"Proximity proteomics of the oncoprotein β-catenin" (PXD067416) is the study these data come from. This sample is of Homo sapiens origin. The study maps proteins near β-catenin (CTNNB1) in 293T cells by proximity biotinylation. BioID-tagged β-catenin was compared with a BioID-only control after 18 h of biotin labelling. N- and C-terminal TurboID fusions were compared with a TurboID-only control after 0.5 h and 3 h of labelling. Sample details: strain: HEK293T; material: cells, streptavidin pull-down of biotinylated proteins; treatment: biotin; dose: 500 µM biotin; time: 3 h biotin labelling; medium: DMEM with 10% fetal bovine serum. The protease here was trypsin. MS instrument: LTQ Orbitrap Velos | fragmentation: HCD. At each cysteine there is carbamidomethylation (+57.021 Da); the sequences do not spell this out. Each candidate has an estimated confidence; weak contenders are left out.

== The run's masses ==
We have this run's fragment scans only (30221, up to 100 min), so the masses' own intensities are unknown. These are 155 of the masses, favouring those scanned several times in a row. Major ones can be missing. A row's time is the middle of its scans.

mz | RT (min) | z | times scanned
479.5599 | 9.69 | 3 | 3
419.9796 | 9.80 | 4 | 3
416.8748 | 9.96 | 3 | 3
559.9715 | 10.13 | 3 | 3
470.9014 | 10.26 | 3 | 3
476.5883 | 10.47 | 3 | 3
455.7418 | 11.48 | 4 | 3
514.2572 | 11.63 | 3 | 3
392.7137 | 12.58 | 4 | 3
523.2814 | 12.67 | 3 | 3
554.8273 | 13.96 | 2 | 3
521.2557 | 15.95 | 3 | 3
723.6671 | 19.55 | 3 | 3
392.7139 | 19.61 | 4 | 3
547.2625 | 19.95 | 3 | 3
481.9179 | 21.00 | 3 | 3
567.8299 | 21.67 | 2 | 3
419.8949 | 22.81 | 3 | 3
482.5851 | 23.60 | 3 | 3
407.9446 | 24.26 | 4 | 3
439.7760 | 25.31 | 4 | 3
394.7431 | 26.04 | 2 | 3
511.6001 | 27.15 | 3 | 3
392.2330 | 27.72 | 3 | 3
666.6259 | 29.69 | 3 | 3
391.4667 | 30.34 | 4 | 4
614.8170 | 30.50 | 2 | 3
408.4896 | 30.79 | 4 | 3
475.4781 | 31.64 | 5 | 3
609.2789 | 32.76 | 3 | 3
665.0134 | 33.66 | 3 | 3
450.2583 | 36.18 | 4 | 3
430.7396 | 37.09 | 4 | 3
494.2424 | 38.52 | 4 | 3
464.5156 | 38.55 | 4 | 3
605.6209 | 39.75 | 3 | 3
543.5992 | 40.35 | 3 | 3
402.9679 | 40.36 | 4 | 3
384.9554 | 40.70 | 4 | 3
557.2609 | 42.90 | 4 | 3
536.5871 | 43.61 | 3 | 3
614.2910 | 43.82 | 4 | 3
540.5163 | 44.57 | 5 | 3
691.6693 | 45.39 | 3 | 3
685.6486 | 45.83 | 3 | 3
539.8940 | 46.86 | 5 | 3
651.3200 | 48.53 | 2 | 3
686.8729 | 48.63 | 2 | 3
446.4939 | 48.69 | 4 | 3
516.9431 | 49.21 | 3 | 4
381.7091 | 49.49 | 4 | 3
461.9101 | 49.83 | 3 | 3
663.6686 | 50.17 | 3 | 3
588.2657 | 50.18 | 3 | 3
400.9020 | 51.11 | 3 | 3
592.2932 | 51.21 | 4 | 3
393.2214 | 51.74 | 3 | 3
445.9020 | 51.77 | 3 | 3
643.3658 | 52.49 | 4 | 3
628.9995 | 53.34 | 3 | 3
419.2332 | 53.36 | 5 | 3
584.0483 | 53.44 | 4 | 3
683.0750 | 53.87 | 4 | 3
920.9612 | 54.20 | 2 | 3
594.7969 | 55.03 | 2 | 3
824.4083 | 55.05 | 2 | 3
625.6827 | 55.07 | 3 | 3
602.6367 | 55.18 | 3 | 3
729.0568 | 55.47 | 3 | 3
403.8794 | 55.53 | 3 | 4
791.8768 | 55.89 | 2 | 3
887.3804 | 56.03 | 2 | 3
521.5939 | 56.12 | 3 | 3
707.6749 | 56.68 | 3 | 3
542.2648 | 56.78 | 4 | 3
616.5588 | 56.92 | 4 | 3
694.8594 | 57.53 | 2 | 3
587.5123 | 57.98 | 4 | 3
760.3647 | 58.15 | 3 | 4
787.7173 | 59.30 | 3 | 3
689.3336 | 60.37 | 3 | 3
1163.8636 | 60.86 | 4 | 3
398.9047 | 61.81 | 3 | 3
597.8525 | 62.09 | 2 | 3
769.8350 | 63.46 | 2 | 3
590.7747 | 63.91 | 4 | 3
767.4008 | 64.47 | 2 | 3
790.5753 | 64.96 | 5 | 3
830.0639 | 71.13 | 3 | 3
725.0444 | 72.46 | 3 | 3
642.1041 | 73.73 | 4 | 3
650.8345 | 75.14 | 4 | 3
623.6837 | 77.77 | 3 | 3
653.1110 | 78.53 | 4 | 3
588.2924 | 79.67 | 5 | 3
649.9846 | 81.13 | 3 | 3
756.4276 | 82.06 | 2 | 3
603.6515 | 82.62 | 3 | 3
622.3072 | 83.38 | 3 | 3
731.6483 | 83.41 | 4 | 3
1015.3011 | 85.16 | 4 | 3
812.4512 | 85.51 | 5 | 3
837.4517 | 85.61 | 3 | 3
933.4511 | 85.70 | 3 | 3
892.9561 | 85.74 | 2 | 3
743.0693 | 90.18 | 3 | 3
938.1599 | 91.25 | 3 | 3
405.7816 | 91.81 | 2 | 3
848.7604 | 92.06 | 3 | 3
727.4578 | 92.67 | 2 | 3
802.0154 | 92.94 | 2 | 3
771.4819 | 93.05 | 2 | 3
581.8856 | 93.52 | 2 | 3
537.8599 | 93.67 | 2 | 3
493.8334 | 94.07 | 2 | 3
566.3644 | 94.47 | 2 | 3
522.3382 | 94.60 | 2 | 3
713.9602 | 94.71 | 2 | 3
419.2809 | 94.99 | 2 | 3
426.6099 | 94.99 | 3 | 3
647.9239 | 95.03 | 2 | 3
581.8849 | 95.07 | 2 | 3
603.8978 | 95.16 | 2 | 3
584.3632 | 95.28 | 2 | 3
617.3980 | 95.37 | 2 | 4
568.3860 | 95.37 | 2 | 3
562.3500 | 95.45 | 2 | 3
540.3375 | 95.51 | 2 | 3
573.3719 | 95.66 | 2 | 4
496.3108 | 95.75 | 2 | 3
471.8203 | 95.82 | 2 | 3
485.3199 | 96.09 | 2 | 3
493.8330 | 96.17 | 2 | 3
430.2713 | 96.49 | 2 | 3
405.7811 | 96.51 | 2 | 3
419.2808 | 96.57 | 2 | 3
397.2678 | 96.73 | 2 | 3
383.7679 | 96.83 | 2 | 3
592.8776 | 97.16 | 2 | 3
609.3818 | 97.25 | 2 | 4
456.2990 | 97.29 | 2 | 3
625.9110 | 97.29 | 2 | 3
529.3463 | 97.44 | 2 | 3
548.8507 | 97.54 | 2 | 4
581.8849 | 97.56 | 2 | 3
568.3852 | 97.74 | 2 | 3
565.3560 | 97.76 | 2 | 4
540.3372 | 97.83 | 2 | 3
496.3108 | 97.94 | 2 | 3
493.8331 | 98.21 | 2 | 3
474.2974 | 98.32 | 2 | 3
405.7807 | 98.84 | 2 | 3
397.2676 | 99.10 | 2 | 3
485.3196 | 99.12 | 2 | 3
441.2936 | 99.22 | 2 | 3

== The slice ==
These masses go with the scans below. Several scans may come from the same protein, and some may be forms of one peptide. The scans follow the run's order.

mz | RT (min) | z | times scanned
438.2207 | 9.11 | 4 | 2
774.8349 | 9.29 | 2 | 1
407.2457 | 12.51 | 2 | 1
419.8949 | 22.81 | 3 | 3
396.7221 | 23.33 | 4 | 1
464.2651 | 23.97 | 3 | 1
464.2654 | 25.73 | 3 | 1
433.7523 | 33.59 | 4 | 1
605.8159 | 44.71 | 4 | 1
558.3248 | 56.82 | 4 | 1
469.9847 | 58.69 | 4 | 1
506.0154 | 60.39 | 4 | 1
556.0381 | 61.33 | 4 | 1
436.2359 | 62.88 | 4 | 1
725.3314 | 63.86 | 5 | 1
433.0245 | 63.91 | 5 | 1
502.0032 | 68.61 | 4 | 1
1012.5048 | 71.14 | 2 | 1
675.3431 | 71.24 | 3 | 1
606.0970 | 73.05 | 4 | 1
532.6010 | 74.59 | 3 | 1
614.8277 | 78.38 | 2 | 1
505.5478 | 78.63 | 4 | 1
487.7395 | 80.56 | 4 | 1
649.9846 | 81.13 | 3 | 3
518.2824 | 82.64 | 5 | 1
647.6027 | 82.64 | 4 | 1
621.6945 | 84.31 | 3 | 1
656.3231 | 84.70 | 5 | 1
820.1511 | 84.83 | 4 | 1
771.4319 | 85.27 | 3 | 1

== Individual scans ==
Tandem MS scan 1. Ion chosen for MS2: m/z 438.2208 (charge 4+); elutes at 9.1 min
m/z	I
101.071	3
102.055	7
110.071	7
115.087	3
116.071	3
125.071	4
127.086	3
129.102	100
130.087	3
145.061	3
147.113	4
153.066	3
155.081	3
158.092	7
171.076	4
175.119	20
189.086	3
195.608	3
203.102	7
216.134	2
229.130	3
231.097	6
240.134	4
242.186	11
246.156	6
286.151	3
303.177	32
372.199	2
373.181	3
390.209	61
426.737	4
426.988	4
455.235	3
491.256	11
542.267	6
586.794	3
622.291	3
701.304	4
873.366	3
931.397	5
Matches:
  LKTEGPSKTDDSTSGAR 0.90
From: Zinc finger CCCH domain-containing protein 11A (ZC3H11A, O75152) (or a close relative)
Peak annotations: 390.209 is y4, 303.177 is y3, 175.119 is y1, 242.186 is b2, 491.256 is y5, 203.102 is internal-TE-CO, 102.055 is imm E, 158.092 is y1-NH3, 231.097 is internal-TE, 246.156 is y2, 171.076 is internal-ST-H2O, 195.608 is y4²⁺, 373.181 is y4-NH3, 155.081 is internal-GP, 145.061 is internal-SG, 286.151 is y3-NH3, 189.086 is internal-ST, 127.086 is internal-GP-CO, 586.794 is b11²⁺, 229.130 is y2-NH3, 216.134 is internal-SK, 372.199 is y4-H2O

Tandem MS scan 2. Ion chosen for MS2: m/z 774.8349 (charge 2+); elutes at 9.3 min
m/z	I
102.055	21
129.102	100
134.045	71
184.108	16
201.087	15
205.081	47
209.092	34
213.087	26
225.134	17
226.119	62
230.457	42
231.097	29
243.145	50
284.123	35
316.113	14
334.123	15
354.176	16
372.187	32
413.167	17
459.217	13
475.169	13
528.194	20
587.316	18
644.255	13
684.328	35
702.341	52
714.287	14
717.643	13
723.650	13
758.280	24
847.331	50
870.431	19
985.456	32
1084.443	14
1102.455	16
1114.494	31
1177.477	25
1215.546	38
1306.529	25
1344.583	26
Matches:
  NKESKDPADETEAD 0.99
From: Stathmin (STMN1, P16949)
Peak annotations: 134.045 is y1, 226.119 is b2-NH3, 702.341 is b6, 847.331 is y8, 243.145 is b2, 205.081 is y2, 1215.546 is b11, 284.123 is internal-DPA, 684.328 is b6-H2O, 985.456 is b9, 372.187 is b3, 1114.494 is b10, 231.097 is internal-ET, 213.087 is internal-DP, 1344.583 is b12, 1177.477 is y11, 1306.529 is y12, 102.055 is imm E, 870.431 is b8, 587.316 is b5, 225.134 is b2-H2O, 413.167 is internal-PADE, 354.176 is b3-H2O, 334.123 is y3, 201.087 is internal-EA, 316.113 is y3-H2O, 459.217 is b4, 475.169 is internal-DETE

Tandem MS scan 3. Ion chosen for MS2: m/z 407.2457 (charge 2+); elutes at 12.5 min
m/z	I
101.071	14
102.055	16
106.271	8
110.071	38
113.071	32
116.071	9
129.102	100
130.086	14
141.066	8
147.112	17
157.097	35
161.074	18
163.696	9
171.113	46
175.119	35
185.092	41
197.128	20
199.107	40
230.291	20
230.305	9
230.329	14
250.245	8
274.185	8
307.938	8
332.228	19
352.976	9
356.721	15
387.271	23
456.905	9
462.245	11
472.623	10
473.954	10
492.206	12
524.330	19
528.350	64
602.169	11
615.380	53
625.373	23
Matches:
  TPLDLVR 0.95
From: Dynein axonemal heavy chain 17 (DNAH17, Q9UFH2)
Peak annotations: 615.380 is y5, 171.113 is a2, 199.107 is b2, 175.119 is y1, 387.271 is y3, 356.721 is y6²⁺, 274.185 is y2

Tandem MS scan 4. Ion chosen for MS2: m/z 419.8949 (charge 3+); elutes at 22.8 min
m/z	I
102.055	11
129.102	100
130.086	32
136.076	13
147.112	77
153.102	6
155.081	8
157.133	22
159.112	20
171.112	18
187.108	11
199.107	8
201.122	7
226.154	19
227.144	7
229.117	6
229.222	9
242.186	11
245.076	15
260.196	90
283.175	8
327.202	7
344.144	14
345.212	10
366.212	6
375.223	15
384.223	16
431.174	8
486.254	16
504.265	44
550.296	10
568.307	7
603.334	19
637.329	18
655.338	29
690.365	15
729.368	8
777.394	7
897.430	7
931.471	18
Matches:
  TPKGPSSVEDIK 0.99
From: Nucleophosmin (NPM1, P06748)
Peak annotations: 129.102 is y1-H2O, 260.196 is y2, 147.112 is y1, 504.265 is y4, 130.086 is y1-NH3, 655.338 is b7, 159.112 is internal-SV-CO, 603.334 is y5, 226.154 is internal-PK, 637.329 is b7-H2O, 931.471 is y9, 171.112 is a2, 486.254 is y4-H2O, 384.223 is b4, 690.365 is y6, 245.076 is internal-ED, 375.223 is y3, 344.144 is internal-VED, 187.108 is internal-SV, 102.055 is imm E, 242.186 is y2-H2O, 550.296 is b6-H2O, 199.107 is b2, 431.174 is internal-SVED, 155.081 is internal-GP, 283.175 is internal-PKG, 327.202 is b3, 568.307 is b6, 777.394 is y7, 201.122 is internal-VE-CO, 229.117 is internal-VE, 366.212 is b4-H2O

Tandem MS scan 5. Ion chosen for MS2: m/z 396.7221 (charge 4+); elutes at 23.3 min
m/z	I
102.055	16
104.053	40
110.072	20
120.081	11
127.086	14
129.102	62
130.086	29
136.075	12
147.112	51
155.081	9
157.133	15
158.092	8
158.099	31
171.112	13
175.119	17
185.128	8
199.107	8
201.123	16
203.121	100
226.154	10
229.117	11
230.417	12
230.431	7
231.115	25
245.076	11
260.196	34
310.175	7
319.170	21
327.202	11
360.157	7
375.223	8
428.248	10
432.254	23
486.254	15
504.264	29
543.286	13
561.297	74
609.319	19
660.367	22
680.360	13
Against scan 4, this peptide measures about 326.20 Da heavier. Recurring here: scan 4's b2, b3, y1, y2, y3 and y4.
Matches:
  TPKTPKGPSSVEDIK 0.99
From: Nucleophosmin (NPM1, P06748)
Peak annotations: 129.102 is y1-H2O, 147.112 is y1, 260.196 is y2, 504.264 is y4, 130.086 is y1-NH3, 102.055 is imm E, 486.254 is y4-H2O, 171.112 is a2, 327.202 is b3, 428.248 is b4, 375.223 is y3, 199.107 is b2, 310.175 is b3-NH3

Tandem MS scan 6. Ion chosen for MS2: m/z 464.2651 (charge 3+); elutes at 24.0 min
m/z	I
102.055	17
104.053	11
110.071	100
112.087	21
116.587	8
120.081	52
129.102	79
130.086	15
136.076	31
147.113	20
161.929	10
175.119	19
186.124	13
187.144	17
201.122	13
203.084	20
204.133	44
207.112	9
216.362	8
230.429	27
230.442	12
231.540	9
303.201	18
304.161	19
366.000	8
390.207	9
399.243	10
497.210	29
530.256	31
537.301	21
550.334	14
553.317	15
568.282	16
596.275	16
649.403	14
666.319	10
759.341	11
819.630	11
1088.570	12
Matches:
  RKGGPGSTLSFVGK 0.90
From: Telomerase RNA component interacting RNase (TRIR, Q9BQ61)
Peak annotations: 129.102 is y1-H2O, 120.081 is imm F, 204.133 is y2, 112.087 is imm R-NH3, 537.301 is y5, 147.113 is y1, 304.161 is internal-FVG, 303.201 is y3, 553.317 is b6, 130.086 is y1-NH3, 186.124 is y2-H2O, 1088.570 is b11, 399.243 is b4

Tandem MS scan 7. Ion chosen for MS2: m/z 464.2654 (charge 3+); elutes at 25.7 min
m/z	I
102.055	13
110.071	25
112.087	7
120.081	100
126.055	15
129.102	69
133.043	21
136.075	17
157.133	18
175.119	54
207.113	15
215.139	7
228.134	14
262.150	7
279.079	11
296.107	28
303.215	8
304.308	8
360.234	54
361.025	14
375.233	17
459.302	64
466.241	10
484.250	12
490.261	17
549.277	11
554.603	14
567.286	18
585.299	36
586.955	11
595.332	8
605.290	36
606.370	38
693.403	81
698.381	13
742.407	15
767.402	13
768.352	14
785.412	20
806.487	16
Matches:
  KGGPGSTLSFVGKR 0.99
From: Telomerase RNA component interacting RNase (TRIR, Q9BQ61)
Peak annotations: 120.081 is imm F, 693.403 is y6, 459.302 is y4, 175.119 is y1, 360.234 is y3, 606.370 is y5, 585.299 is b7, 785.412 is b9, 567.286 is b7-H2O, 806.487 is y7, 698.381 is b8, 767.402 is b9-H2O, 484.250 is b6, 466.241 is b6-H2O, 303.215 is y2, 215.139 is internal-TL, 112.087 is imm R-NH3

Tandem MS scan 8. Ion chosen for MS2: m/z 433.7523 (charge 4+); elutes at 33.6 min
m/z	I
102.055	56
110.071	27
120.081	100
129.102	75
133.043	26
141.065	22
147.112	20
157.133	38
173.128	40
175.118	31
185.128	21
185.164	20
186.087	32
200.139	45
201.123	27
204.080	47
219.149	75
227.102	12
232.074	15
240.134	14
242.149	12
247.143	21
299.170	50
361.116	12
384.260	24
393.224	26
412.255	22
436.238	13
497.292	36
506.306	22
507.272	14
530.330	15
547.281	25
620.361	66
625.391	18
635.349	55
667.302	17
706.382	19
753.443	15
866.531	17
Matches:
  LANLPEEVIQKGHRK 0.99
From: DNA mismatch repair protein Msh6 (MSH6, P52701)
Peak annotations: 129.102 is y1-H2O, 102.055 is imm E, 299.170 is b3, 157.133 is a2, 497.292 is y4, 110.071 is imm H, 384.260 is a4, 412.255 is b4, 185.128 is b2, 147.112 is y1, 706.382 is b13-H2O²⁺, 625.391 is y5, 866.531 is y7, 753.443 is y6

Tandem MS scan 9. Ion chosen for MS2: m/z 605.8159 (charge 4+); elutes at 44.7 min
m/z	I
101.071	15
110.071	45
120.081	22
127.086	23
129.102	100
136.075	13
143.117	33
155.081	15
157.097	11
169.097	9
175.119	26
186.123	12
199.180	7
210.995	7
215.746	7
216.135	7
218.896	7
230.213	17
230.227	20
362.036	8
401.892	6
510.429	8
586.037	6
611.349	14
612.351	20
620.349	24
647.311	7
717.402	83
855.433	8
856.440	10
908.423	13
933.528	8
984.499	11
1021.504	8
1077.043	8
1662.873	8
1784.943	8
Matches:
  KGPSGYGFNLHSDKSKPGQFIR 0.90
From: Na(+)/H(+) exchange regulatory cofactor NHE-RF1 (NHERF1, O14745)
Peak annotations: 717.402 is y6, 110.071 is imm H, 175.119 is y1, 620.349 is y5, 127.086 is internal-GP-CO, 120.081 is imm F, 101.071 is imm Q, 155.081 is internal-GP, 136.075 is imm Y, 908.423 is b9, 186.123 is b2, 169.097 is b2-NH3, 1021.504 is b10, 647.311 is b7, 216.135 is internal-KS

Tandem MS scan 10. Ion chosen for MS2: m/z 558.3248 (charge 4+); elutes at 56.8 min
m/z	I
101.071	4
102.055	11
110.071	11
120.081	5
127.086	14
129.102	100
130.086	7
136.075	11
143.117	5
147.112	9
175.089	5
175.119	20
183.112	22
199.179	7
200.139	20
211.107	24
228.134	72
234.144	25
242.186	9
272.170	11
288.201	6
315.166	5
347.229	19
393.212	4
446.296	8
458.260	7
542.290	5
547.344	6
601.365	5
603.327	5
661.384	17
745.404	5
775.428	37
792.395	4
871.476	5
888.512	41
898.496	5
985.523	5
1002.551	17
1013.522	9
Matches: unidentified

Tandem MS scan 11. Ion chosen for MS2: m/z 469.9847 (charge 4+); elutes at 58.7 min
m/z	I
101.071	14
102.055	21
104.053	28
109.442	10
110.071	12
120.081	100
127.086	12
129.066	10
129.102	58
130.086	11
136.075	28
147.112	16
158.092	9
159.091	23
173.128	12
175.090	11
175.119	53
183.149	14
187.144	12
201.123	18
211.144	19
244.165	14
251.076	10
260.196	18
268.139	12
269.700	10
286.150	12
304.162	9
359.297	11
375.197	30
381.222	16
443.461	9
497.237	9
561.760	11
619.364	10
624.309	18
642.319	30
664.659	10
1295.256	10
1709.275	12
Matches:
  ERLQDLEERDAFAER 0.99
From: Pre-mRNA-splicing factor ATP-dependent RNA helicase DHX16 (DHX16, O60231)
Peak annotations: 120.081 is imm F, 175.119 is y1, 375.197 is y3, 642.319 is b5, 102.055 is a1, 624.309 is b5-H2O, 381.222 is b3-H2O, 101.071 is imm Q, 286.150 is b2, 268.139 is b2-H2O, 561.760 is y9²⁺, 304.162 is y2, 158.092 is y1-NH3, 497.237 is y8²⁺

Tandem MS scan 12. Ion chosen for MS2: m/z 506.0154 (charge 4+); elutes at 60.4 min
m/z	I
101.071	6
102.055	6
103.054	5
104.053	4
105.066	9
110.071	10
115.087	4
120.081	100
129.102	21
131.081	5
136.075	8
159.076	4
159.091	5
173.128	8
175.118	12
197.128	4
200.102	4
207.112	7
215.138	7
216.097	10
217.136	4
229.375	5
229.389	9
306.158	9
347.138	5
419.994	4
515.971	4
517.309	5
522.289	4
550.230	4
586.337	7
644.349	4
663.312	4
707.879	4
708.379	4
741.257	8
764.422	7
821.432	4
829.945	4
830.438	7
Matches:
  FSQMLQDKPLRTSWQR 0.90
From: Coiled-coil domain-containing protein 86 (CCDC86, Q9H6F5)
Peak annotations: 120.081 is imm F, 175.118 is y1, 216.097 is internal-SQ, 586.337 is y9²⁺, 207.112 is a2, 764.422 is y12²⁺, 101.071 is imm Q, 347.138 is internal-SQM, 159.091 is imm W, 522.289 is y8²⁺, 104.053 is imm M, 708.379 is y11²⁺ 13C, 707.879 is y11²⁺, 821.432 is y13-NH3²⁺, 829.945 is y13²⁺

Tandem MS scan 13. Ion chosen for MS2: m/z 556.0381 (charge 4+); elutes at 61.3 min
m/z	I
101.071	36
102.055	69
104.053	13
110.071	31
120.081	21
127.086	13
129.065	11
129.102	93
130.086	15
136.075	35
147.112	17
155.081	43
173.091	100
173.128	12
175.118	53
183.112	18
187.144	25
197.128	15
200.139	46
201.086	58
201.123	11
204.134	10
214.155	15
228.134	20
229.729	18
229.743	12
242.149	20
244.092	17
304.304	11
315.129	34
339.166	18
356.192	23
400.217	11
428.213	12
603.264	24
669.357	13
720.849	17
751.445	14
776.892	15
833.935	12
Matches:
  AENLQLLTENELHRQQER 0.90
From: Protein HEXIM1 (HEXIM1, O94992)
Peak annotations: 173.091 is a2, 102.055 is imm E, 201.086 is b2, 175.118 is y1, 101.071 is imm Q, 315.129 is b3, 110.071 is imm H, 356.192 is internal-NLQ, 776.892 is y12²⁺, 669.357 is b6, 428.213 is b4, 400.217 is a4

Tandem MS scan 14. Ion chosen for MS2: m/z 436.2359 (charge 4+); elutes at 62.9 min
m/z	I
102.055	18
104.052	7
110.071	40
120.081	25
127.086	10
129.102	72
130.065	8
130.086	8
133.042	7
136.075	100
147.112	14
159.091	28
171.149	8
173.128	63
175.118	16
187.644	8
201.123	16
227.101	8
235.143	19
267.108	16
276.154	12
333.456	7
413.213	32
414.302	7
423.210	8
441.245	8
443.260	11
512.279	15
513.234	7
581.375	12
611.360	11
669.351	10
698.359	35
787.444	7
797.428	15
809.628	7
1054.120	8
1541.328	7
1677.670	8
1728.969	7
Matches:
  LSLKNPEYVWVHEK 0.99
From: Probable ATP-dependent RNA helicase DDX10 (DDX10, Q13206)
Peak annotations: 136.075 is imm Y, 129.102 is y1-H2O, 173.128 is a2, 110.071 is imm H, 698.359 is y5, 413.213 is y3, 159.091 is imm W, 102.055 is imm E, 201.123 is b2, 267.108 is internal-HE, 797.428 is y6, 512.279 is y4, 147.112 is y1, 276.154 is y2, 443.260 is internal-SLKN, 423.210 is internal-WVH, 227.101 is internal-PE, 130.086 is y1-NH3

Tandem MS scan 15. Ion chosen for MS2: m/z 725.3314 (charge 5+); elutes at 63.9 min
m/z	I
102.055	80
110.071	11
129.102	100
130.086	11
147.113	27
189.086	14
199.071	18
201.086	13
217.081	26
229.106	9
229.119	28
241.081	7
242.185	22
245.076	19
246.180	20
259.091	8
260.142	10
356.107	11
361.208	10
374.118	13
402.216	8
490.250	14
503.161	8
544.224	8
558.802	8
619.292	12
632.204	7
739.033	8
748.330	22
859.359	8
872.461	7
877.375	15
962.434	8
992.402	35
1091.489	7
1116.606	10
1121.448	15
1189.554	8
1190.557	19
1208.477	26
Matches:
  LKCGSGPVHISGQHLVAVEEDAESEDEEEEDVK via the M+1 peak 0.80
  LKCGSGPVHISGQ[+0.9840]HLVAVEEDAESEDEEEEDVK 0.05
Either deamidation, or the instrument picked a heavier isotope.
From: Nucleophosmin (NPM1, P06748)
Peak annotations (first sequence): 129.102 is y1-H2O, 102.055 is imm E, 992.402 is y8, 147.113 is y1, 1208.477 is y10, 242.185 is b2, 748.330 is y6, 246.180 is y2, 1121.448 is y9, 877.375 is y7, 490.250 is y4, 374.118 is internal-EED, 619.292 is y5, 356.107 is internal-EED-H2O, 110.071 is imm H, 130.086 is y1-NH3, 361.208 is y3, 503.161 is internal-EDEE, 859.359 is y7-H2O, 402.216 is b3

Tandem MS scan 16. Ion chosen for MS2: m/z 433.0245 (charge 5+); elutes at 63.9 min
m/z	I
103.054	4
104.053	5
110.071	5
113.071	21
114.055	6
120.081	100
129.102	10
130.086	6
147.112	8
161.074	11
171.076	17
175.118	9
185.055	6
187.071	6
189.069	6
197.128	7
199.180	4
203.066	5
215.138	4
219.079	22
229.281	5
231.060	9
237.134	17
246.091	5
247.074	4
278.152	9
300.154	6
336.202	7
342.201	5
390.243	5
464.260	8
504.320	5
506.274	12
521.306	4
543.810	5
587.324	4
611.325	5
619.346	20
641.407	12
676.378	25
Matches:
  VHVQFFDDSPTRGWVSKR 0.90
From: DNA mismatch repair protein Msh6 (MSH6, P52701)
Peak annotations: 120.081 is imm F, 237.134 is b2, 175.118 is y1, 464.260 is b4, 336.202 is b3, 543.810 is y9²⁺, 611.325 is b5, 390.243 is y3, 110.071 is imm H, 587.324 is y10²⁺

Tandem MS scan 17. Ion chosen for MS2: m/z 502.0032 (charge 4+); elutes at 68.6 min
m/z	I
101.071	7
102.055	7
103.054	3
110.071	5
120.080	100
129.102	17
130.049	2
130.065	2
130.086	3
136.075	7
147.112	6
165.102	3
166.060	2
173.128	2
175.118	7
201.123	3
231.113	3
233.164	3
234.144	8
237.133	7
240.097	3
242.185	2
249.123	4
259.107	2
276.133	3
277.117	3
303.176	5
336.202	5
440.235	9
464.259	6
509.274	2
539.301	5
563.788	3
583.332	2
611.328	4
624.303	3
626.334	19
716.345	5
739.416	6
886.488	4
Relative to scan 16, the neutral mass is about 156.10 Da lighter. The peaks in common include that scan's b2, b3, b4 and b5. Moved by the same mass, divided by the ion's charge: that scan's y3 to 234.144 (y2 here), y10²⁺ to 509.274 (y9²⁺ here).
Matches:
  VHVQFFDDSPTRGWVSK 0.99
From: DNA mismatch repair protein Msh6 (MSH6, P52701)
Peak annotations: 120.080 is imm F, 129.102 is y1-H2O, 234.144 is y2, 237.133 is b2, 101.071 is imm Q, 464.259 is b4, 147.112 is y1, 336.202 is b3, 110.071 is imm H, 611.328 is b5, 130.086 is y1-NH3, 276.133 is internal-QF, 624.303 is y11²⁺, 509.274 is y9²⁺, 583.332 is a5

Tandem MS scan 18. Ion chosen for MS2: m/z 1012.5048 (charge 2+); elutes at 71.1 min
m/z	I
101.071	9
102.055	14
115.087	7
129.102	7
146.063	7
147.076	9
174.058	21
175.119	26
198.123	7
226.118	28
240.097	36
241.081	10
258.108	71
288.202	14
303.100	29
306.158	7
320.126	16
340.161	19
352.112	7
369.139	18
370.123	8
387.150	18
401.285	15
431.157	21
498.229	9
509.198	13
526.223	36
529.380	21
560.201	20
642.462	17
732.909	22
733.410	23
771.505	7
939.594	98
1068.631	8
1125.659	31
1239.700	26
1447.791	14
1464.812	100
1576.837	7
Matches:
  [+42.0106]-MEQEPQNGEPAEIKIIR 0.99
From: Spartin (SPART, Q8N0X7)
Peak annotations: 1464.812 is y13, 939.594 is y8, 258.108 is internal-EQ, 240.097 is internal-EQ-H2O, 526.223 is internal-PQNGE, 1125.659 is y10, 303.100 is b2, 226.118 is internal-PQ, 175.119 is y1, 1239.700 is y11, 733.410 is y13²⁺ 13C, 732.909 is y13²⁺, 431.157 is b3, 174.058 is b1, 529.380 is y4, 560.201 is b4, 340.161 is internal-PQN, 369.139 is internal-EQE-H2O, 387.150 is internal-EQE, 642.462 is y5, 401.285 is y3, 288.202 is y2, 102.055 is imm E, 1447.791 is y13-NH3, 101.071 is imm Q, 1068.631 is y9, 771.505 is y6, 146.063 is a1, 1576.837 is y14-NH3, 198.123 is internal-PQ-CO

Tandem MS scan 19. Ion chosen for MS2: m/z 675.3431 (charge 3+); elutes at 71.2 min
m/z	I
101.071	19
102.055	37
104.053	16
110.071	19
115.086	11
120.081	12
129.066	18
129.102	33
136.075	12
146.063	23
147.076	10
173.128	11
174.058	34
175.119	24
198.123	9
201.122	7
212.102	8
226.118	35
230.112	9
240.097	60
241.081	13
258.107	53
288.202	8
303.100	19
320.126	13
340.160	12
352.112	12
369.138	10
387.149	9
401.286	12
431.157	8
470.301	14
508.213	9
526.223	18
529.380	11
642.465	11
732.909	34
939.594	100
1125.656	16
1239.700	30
Same neutral mass as scan 18, in a different charge state and at about the same time. The peaks in common include that scan's y2, y3, y4, y5, y8, y10, y11 and y13²⁺.
Matches:
  [+42.0106]-MEQEPQNGEPAEIKIIR 0.99
From: Spartin (SPART, Q8N0X7)
Peak annotations: 939.594 is y8, 240.097 is internal-EQ-H2O, 258.107 is internal-EQ, 102.055 is imm E, 226.118 is internal-PQ, 732.909 is y13²⁺, 174.058 is b1, 1239.700 is y11, 175.119 is y1, 146.063 is a1, 101.071 is imm Q, 303.100 is b2, 526.223 is internal-PQNGE, 1125.656 is y10, 104.053 is imm M, 470.301 is y8²⁺, 401.286 is y3, 340.160 is internal-PQN, 642.465 is y5, 529.380 is y4, 369.138 is internal-EQE-H2O, 230.112 is internal-EQ-CO, 387.149 is internal-EQE, 198.123 is internal-PQ-CO, 288.202 is y2, 431.157 is b3

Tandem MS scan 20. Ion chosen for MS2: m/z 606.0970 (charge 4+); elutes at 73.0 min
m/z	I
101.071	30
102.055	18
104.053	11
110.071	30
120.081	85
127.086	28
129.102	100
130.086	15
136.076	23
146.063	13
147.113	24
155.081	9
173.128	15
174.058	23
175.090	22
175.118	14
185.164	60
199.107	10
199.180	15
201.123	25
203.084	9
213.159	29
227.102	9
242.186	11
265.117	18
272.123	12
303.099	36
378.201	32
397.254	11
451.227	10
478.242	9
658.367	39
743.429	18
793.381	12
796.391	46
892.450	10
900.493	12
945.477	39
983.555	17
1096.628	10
Matches:
  VLLKSDSPTGDVLLDETLKHIK 0.90
From: Golgi phosphoprotein 3-like (GOLPH3L, Q9H4A5)
Peak annotations: 129.102 is y1-H2O, 185.164 is a2, 110.071 is imm H, 213.159 is b2, 147.113 is y1, 743.429 is b7, 102.055 is imm E, 983.555 is y8, 130.086 is y1-NH3, 272.123 is internal-GDV, 242.186 is y2-H2O, 397.254 is y3, 1096.628 is y9

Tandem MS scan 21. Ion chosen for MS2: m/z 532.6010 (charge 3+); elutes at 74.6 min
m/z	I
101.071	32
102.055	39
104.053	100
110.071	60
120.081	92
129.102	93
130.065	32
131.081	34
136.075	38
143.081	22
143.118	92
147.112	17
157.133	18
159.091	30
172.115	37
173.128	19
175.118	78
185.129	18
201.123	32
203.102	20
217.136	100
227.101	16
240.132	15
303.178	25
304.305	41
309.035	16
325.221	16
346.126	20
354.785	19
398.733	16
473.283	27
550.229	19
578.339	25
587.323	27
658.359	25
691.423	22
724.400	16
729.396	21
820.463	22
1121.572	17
Matches:
  MLTEDWELFKQR 0.99
From: Protein FAM193A (FAM193A, P78312)
Peak annotations: 104.053 is imm M, 217.136 is a2, 120.081 is imm F, 175.118 is y1, 102.055 is imm E, 101.071 is imm Q, 159.091 is imm W, 303.178 is y2, 578.339 is y4, 820.463 is y6, 691.423 is y5, 346.126 is internal-TED, 1121.572 is y8

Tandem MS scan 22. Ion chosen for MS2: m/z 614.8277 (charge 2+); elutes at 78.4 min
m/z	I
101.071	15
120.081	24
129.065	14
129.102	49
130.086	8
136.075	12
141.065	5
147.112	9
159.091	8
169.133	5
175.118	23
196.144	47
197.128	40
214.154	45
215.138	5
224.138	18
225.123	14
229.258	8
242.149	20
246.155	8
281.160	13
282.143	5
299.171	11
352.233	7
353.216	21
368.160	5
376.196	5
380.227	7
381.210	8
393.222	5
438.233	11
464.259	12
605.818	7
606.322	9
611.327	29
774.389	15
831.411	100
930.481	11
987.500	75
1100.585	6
Matches:
  QLGVGYFAFAR 0.99
From: Coiled-coil domain-containing protein 174 (CCDC174, Q6PII3)
Peak annotations: 831.411 is y7, 987.500 is y9, 214.154 is a2, 611.327 is y5, 120.081 is imm F, 175.118 is y1, 242.149 is b2, 224.138 is b2-H2O, 101.071 is a1, 774.389 is y6, 225.123 is b2-NH3, 281.160 is b3-H2O, 136.075 is imm Y, 464.259 is y4, 930.481 is y8, 438.233 is b5-NH3, 299.171 is b3, 606.322 is p-H2O²⁺ 13C, 381.210 is b4-NH3, 246.155 is y2, 380.227 is b4-H2O, 605.818 is p-H2O²⁺, 1100.585 is y10, 282.143 is b3-NH3, 393.222 is y3, 376.196 is y3-NH3, 368.160 is internal-GYF

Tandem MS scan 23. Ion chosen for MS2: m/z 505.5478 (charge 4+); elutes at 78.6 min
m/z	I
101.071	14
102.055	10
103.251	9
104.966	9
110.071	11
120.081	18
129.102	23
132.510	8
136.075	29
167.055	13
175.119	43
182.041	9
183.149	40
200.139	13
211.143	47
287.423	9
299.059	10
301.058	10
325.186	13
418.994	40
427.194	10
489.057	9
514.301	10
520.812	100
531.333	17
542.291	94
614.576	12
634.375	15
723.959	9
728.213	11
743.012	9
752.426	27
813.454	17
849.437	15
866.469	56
Matches:
  KEGGLGPLNIPLLADVTRR 0.90
From: Peroxiredoxin-2 (PRDX2, P32119)
Peak annotations: 520.812 is y9²⁺, 542.291 is b6, 866.469 is b9, 211.143 is internal-PL, 175.119 is y1, 183.149 is internal-PL-CO, 752.426 is b8, 813.454 is y7-NH3, 531.333 is y4, 634.375 is y11²⁺, 849.437 is b9-NH3, 325.186 is internal-PLN, 102.055 is imm E

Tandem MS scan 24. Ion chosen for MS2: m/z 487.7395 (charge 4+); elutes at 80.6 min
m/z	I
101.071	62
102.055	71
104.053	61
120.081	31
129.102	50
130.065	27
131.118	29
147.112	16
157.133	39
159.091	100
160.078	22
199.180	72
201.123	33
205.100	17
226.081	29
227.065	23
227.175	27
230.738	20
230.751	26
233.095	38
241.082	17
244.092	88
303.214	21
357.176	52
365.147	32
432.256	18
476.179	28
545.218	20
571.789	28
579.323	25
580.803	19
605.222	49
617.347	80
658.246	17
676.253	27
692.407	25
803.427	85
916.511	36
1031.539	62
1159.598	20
Matches:
  MTDQEAIQDLWQWRK 0.99
From: Nucleophosmin (NPM1, P06748)
Peak annotations: 159.091 is imm W, 244.092 is internal-DQ, 803.427 is y5, 617.347 is y4, 102.055 is imm E, 101.071 is imm Q, 1031.539 is y7, 104.053 is imm M, 357.176 is internal-IQD, 129.102 is y1-H2O, 605.222 is b5, 233.095 is b2, 916.511 is y6, 476.179 is b4, 571.789 is y8-NH3²⁺, 676.253 is b6, 303.214 is y2, 1159.598 is y8, 205.100 is a2, 658.246 is b6-H2O, 147.112 is y1

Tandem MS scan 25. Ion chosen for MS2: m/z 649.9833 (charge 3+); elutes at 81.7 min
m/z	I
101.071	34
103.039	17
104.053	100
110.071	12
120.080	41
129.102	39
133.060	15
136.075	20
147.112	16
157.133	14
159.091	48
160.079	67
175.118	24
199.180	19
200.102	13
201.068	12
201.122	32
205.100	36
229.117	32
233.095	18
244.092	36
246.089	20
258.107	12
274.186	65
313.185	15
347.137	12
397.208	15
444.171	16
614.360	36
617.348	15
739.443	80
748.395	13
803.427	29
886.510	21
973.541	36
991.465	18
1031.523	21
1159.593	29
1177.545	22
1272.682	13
Same neutral mass as scan 24, in a different charge state. Recurring here: that scan's b2, y1, y4, y5 and y8.
Matches:
  MTDQEAIQDLWQWRK 0.99
From: Nucleophosmin (NPM1, P06748)
Peak annotations: 104.053 is imm M, 159.091 is imm W, 129.102 is y1-H2O, 205.100 is a2, 101.071 is imm Q, 803.427 is y5, 1159.593 is y8, 233.095 is b2, 444.171 is internal-DQEA, 147.112 is y1, 617.348 is y4, 313.185 is internal-AIQ, 1272.682 is y9

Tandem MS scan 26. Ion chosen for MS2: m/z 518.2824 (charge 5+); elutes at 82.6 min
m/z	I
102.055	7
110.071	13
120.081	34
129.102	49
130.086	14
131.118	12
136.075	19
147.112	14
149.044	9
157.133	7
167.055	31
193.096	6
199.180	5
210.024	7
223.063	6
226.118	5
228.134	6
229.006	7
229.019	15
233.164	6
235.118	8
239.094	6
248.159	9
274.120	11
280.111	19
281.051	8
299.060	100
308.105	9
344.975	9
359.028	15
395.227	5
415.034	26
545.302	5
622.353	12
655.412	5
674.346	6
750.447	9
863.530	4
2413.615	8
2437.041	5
Matches:
  LCFLDKVEPHATIAEIKNLFTK 0.90
From: Very-long-chain enoyl-CoA reductase (TECR, Q9NZ01)
Peak annotations: 129.102 is y1-H2O, 120.081 is imm F, 130.086 is y1-NH3, 147.112 is y1, 110.071 is imm H, 622.353 is y5, 274.120 is b2, 248.159 is y2, 750.447 is y6, 102.055 is imm E, 395.227 is y3, 863.530 is y7

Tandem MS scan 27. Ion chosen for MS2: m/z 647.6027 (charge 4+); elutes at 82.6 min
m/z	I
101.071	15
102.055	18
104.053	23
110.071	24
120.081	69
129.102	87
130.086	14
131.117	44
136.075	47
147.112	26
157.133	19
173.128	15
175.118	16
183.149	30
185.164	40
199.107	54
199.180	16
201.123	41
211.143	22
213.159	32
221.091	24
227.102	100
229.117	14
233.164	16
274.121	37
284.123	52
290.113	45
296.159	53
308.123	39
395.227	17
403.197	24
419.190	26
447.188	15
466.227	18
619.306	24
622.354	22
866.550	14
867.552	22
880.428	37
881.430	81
The same neutral mass as scan 26, in a different charge state and at about the same time. The peaks in common include scan 26's b2, y1, y3 and y5.
Matches:
  LCFLDKVEPHATIAEIKNLFTK 0.60
From: Very-long-chain enoyl-CoA reductase (TECR, Q9NZ01), if the peptide is right
Peak annotations: 129.102 is y1-H2O, 120.081 is imm F, 274.121 is b2, 147.112 is y1, 110.071 is imm H, 622.354 is y5, 102.055 is imm E, 395.227 is y3, 130.086 is y1-NH3

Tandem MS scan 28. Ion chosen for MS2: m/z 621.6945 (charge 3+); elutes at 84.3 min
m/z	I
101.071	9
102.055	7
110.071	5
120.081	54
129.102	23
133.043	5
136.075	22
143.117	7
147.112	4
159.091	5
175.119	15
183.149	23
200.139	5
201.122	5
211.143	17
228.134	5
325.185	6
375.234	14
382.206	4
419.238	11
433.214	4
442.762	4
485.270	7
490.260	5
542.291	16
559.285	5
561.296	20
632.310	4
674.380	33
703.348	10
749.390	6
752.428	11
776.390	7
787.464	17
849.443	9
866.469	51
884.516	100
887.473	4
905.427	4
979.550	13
Compared with scan 23, this peptide measures about 156.10 Da lighter. Recurring here: that scan's b6, b8, b9 and y1. Shifted by that mass, divided by the ion's charge: scan 23's y4 to 375.234 (y3 here), y9²⁺ to 442.762 (y8²⁺ here).
Matches:
  KEGGLGPLNIPLLADVTR 0.99
From: Peroxiredoxin-2 (PRDX2, P32119)
Peak annotations: 884.516 is y8, 866.469 is b9, 674.380 is y6, 183.149 is internal-PL-CO, 561.296 is y5, 211.143 is internal-PL, 787.464 is y7, 542.291 is b6, 175.119 is y1, 375.234 is y3, 979.550 is b10, 752.428 is b8, 849.443 is b9-NH3, 485.270 is b5, 102.055 is imm E, 325.185 is internal-PLN, 490.260 is y4, 200.139 is internal-LN-CO, 228.134 is internal-LN, 201.122 is internal-VT, 382.206 is internal-GPLN, 442.762 is y8²⁺

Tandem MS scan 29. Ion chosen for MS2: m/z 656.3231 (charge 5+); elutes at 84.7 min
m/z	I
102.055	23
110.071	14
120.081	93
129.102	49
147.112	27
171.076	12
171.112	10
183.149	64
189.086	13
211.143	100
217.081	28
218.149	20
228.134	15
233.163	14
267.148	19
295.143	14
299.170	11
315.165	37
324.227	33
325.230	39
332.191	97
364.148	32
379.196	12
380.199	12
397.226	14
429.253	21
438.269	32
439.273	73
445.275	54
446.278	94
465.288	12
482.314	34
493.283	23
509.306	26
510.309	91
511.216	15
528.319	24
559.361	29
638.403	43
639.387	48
Matches:
  TDFFIGGEEGMAEKLITQTFSHHNQLAQK 0.60
From: Nuclear migration protein nudC (NUDC, Q9Y266), if the peptide is right
Peak annotations: 120.081 is imm F, 129.102 is y1-H2O, 364.148 is b3, 217.081 is b2, 147.112 is y1, 102.055 is imm E, 511.216 is b4, 110.071 is imm H, 189.086 is a2

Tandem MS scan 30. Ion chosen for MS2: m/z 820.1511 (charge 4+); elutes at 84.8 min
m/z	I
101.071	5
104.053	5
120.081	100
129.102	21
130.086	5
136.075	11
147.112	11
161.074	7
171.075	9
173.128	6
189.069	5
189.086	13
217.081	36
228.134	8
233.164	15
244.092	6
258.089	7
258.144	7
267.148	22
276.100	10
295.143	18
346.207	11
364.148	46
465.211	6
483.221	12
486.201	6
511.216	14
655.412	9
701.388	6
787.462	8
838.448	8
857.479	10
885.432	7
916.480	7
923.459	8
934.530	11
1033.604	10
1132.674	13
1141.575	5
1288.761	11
Matches:
  TDFFIGGEEGMAEKLITQTFSHHNQLAQK 0.90
From: Nuclear migration protein nudC (NUDC, Q9Y266)
Peak annotations: 120.081 is imm F, 364.148 is b3, 217.081 is b2, 267.148 is internal-FF-CO, 129.102 is y1-H2O, 295.143 is internal-FF, 511.216 is b4, 189.086 is a2, 483.221 is a4, 346.207 is y3, 147.112 is y1, 838.448 is y7, 228.134 is internal-IGG, 258.144 is y2-NH3, 885.432 is y24³⁺, 244.092 is internal-GGE, 701.388 is y6, 104.053 is imm M, 1141.575 is y20²⁺, 130.086 is y1-NH3, 101.071 is imm Q
Probably co-isolated: GMSLNLEPDNVGVVVFGNDKLIK, 3+, precursor 820.10. Ions: 189.069 is b2, 276.100 is b3, 787.462 is y7, 934.530 is y8, 1033.604 is y9, 1132.674 is y10, 1288.761 is y12

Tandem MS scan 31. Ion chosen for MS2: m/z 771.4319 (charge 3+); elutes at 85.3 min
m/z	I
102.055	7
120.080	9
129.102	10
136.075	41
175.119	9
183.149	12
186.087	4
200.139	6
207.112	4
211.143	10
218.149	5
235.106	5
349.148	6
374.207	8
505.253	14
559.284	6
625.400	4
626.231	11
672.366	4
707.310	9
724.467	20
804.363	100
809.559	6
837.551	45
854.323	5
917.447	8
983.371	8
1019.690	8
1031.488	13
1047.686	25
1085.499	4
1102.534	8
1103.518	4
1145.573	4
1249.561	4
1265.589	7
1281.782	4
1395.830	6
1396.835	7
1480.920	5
Matches:
  IRELLVLPIYANLPSDMQAR 0.99
From: Pre-mRNA-splicing factor ATP-dependent RNA helicase DHX16 (DHX16, O60231)
Peak annotations: 804.363 is y7, 837.551 is b7, 136.075 is imm Y, 1047.686 is b9, 724.467 is b6, 505.253 is y4, 1031.488 is y9, 183.149 is internal-LP-CO, 211.143 is internal-LP, 175.119 is y1, 707.310 is y6, 1019.690 is a9, 917.447 is y8, 374.207 is internal-PIY, 1102.534 is y10, 1265.589 is y11, 102.055 is imm E, 1396.835 is b12 13C, 1395.830 is b12, 349.148 is internal-YAN, 559.284 is internal-PIYAN, 809.559 is a7, 235.106 is internal-YA, 625.400 is b5, 186.087 is internal-AN, 1281.782 is b11, 207.112 is internal-YA-CO, 672.366 is internal-PIYANL, 1085.499 is y10-NH3

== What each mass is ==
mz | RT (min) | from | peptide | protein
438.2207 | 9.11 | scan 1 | LKTEGPSKTDDSTSGAR | ZC3H11A (or a close relative)
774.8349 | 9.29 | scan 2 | NKESKDPADETEAD | STMN1
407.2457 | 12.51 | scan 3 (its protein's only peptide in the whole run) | TPLDLVR | DNAH17 (rests on one peptide)
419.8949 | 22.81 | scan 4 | TPKGPSSVEDIK | NPM1
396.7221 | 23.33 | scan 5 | TPKTPKGPSSVEDIK | NPM1
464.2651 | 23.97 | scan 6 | RKGGPGSTLSFVGK | TRIR
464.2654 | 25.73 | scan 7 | KGGPGSTLSFVGKR | TRIR
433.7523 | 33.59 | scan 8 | LANLPEEVIQKGHRK | MSH6
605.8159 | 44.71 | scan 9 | KGPSGYGFNLHSDKSKPGQFIR | NHERF1
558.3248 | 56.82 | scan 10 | unknown | -
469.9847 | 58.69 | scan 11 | ERLQDLEERDAFAER | DHX16
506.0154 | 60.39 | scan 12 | FSQMLQDKPLRTSWQR | CCDC86
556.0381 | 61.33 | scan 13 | AENLQLLTENELHRQQER | HEXIM1
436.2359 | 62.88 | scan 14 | LSLKNPEYVWVHEK | DDX10
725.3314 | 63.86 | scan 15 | LKCGSGPVHISGQHLVAVEEDAESEDEEEEDVK via the M+1 peak (uncertain) | NPM1
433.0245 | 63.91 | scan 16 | VHVQFFDDSPTRGWVSKR | MSH6
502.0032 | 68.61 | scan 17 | VHVQFFDDSPTRGWVSK | MSH6
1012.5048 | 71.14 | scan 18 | [+42.0106]-MEQEPQNGEPAEIKIIR | SPART
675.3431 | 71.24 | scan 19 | [+42.0106]-MEQEPQNGEPAEIKIIR | SPART
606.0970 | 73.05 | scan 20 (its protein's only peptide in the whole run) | VLLKSDSPTGDVLLDETLKHIK | GOLPH3L (rests on one peptide)
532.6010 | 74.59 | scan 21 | MLTEDWELFKQR | FAM193A
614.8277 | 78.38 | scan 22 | QLGVGYFAFAR | CCDC174
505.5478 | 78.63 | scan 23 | KEGGLGPLNIPLLADVTRR | PRDX2
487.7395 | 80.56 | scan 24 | MTDQEAIQDLWQWRK | NPM1
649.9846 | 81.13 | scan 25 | MTDQEAIQDLWQWRK | NPM1
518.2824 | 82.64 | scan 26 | LCFLDKVEPHATIAEIKNLFTK | TECR
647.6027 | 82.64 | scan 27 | LCFLDKVEPHATIAEIKNLFTK (uncertain) | TECR, if the peptide is right
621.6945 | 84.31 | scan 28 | KEGGLGPLNIPLLADVTR | PRDX2
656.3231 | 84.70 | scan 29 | TDFFIGGEEGMAEKLITQTFSHHNQLAQK (uncertain) | NUDC, if the peptide is right
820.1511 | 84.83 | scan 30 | TDFFIGGEEGMAEKLITQTFSHHNQLAQK | NUDC
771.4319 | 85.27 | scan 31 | IRELLVLPIYANLPSDMQAR | DHX16

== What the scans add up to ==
- Scans 4, 5, 15, 24 and 25: 4 peptides of Nucleophosmin (NPM1, P06748). These scans cover residues 102-134, 234-248 and 278-292 of its 294 residues.
- Scans 6 and 7: 2 peptides of Telomerase RNA component interacting RNase (TRIR, Q9BQ61). These scans cover residues 105-119 of its 176 residues.
- Scans 8, 16 and 17: 3 peptides of DNA mismatch repair protein Msh6 (MSH6, P52701). These scans cover residues 129-146 and 1305-1319 of its 1360 residues.
- Scans 11 and 31: 2 peptides of Pre-mRNA-splicing factor ATP-dependent RNA helicase DHX16 (DHX16, O60231). These scans cover residues 170-184 and 639-658 of its 1041 residues.
- Scans 23 and 28: 2 peptides of Peroxiredoxin-2 (PRDX2, P32119). These scans cover residues 92-110 of its 198 residues.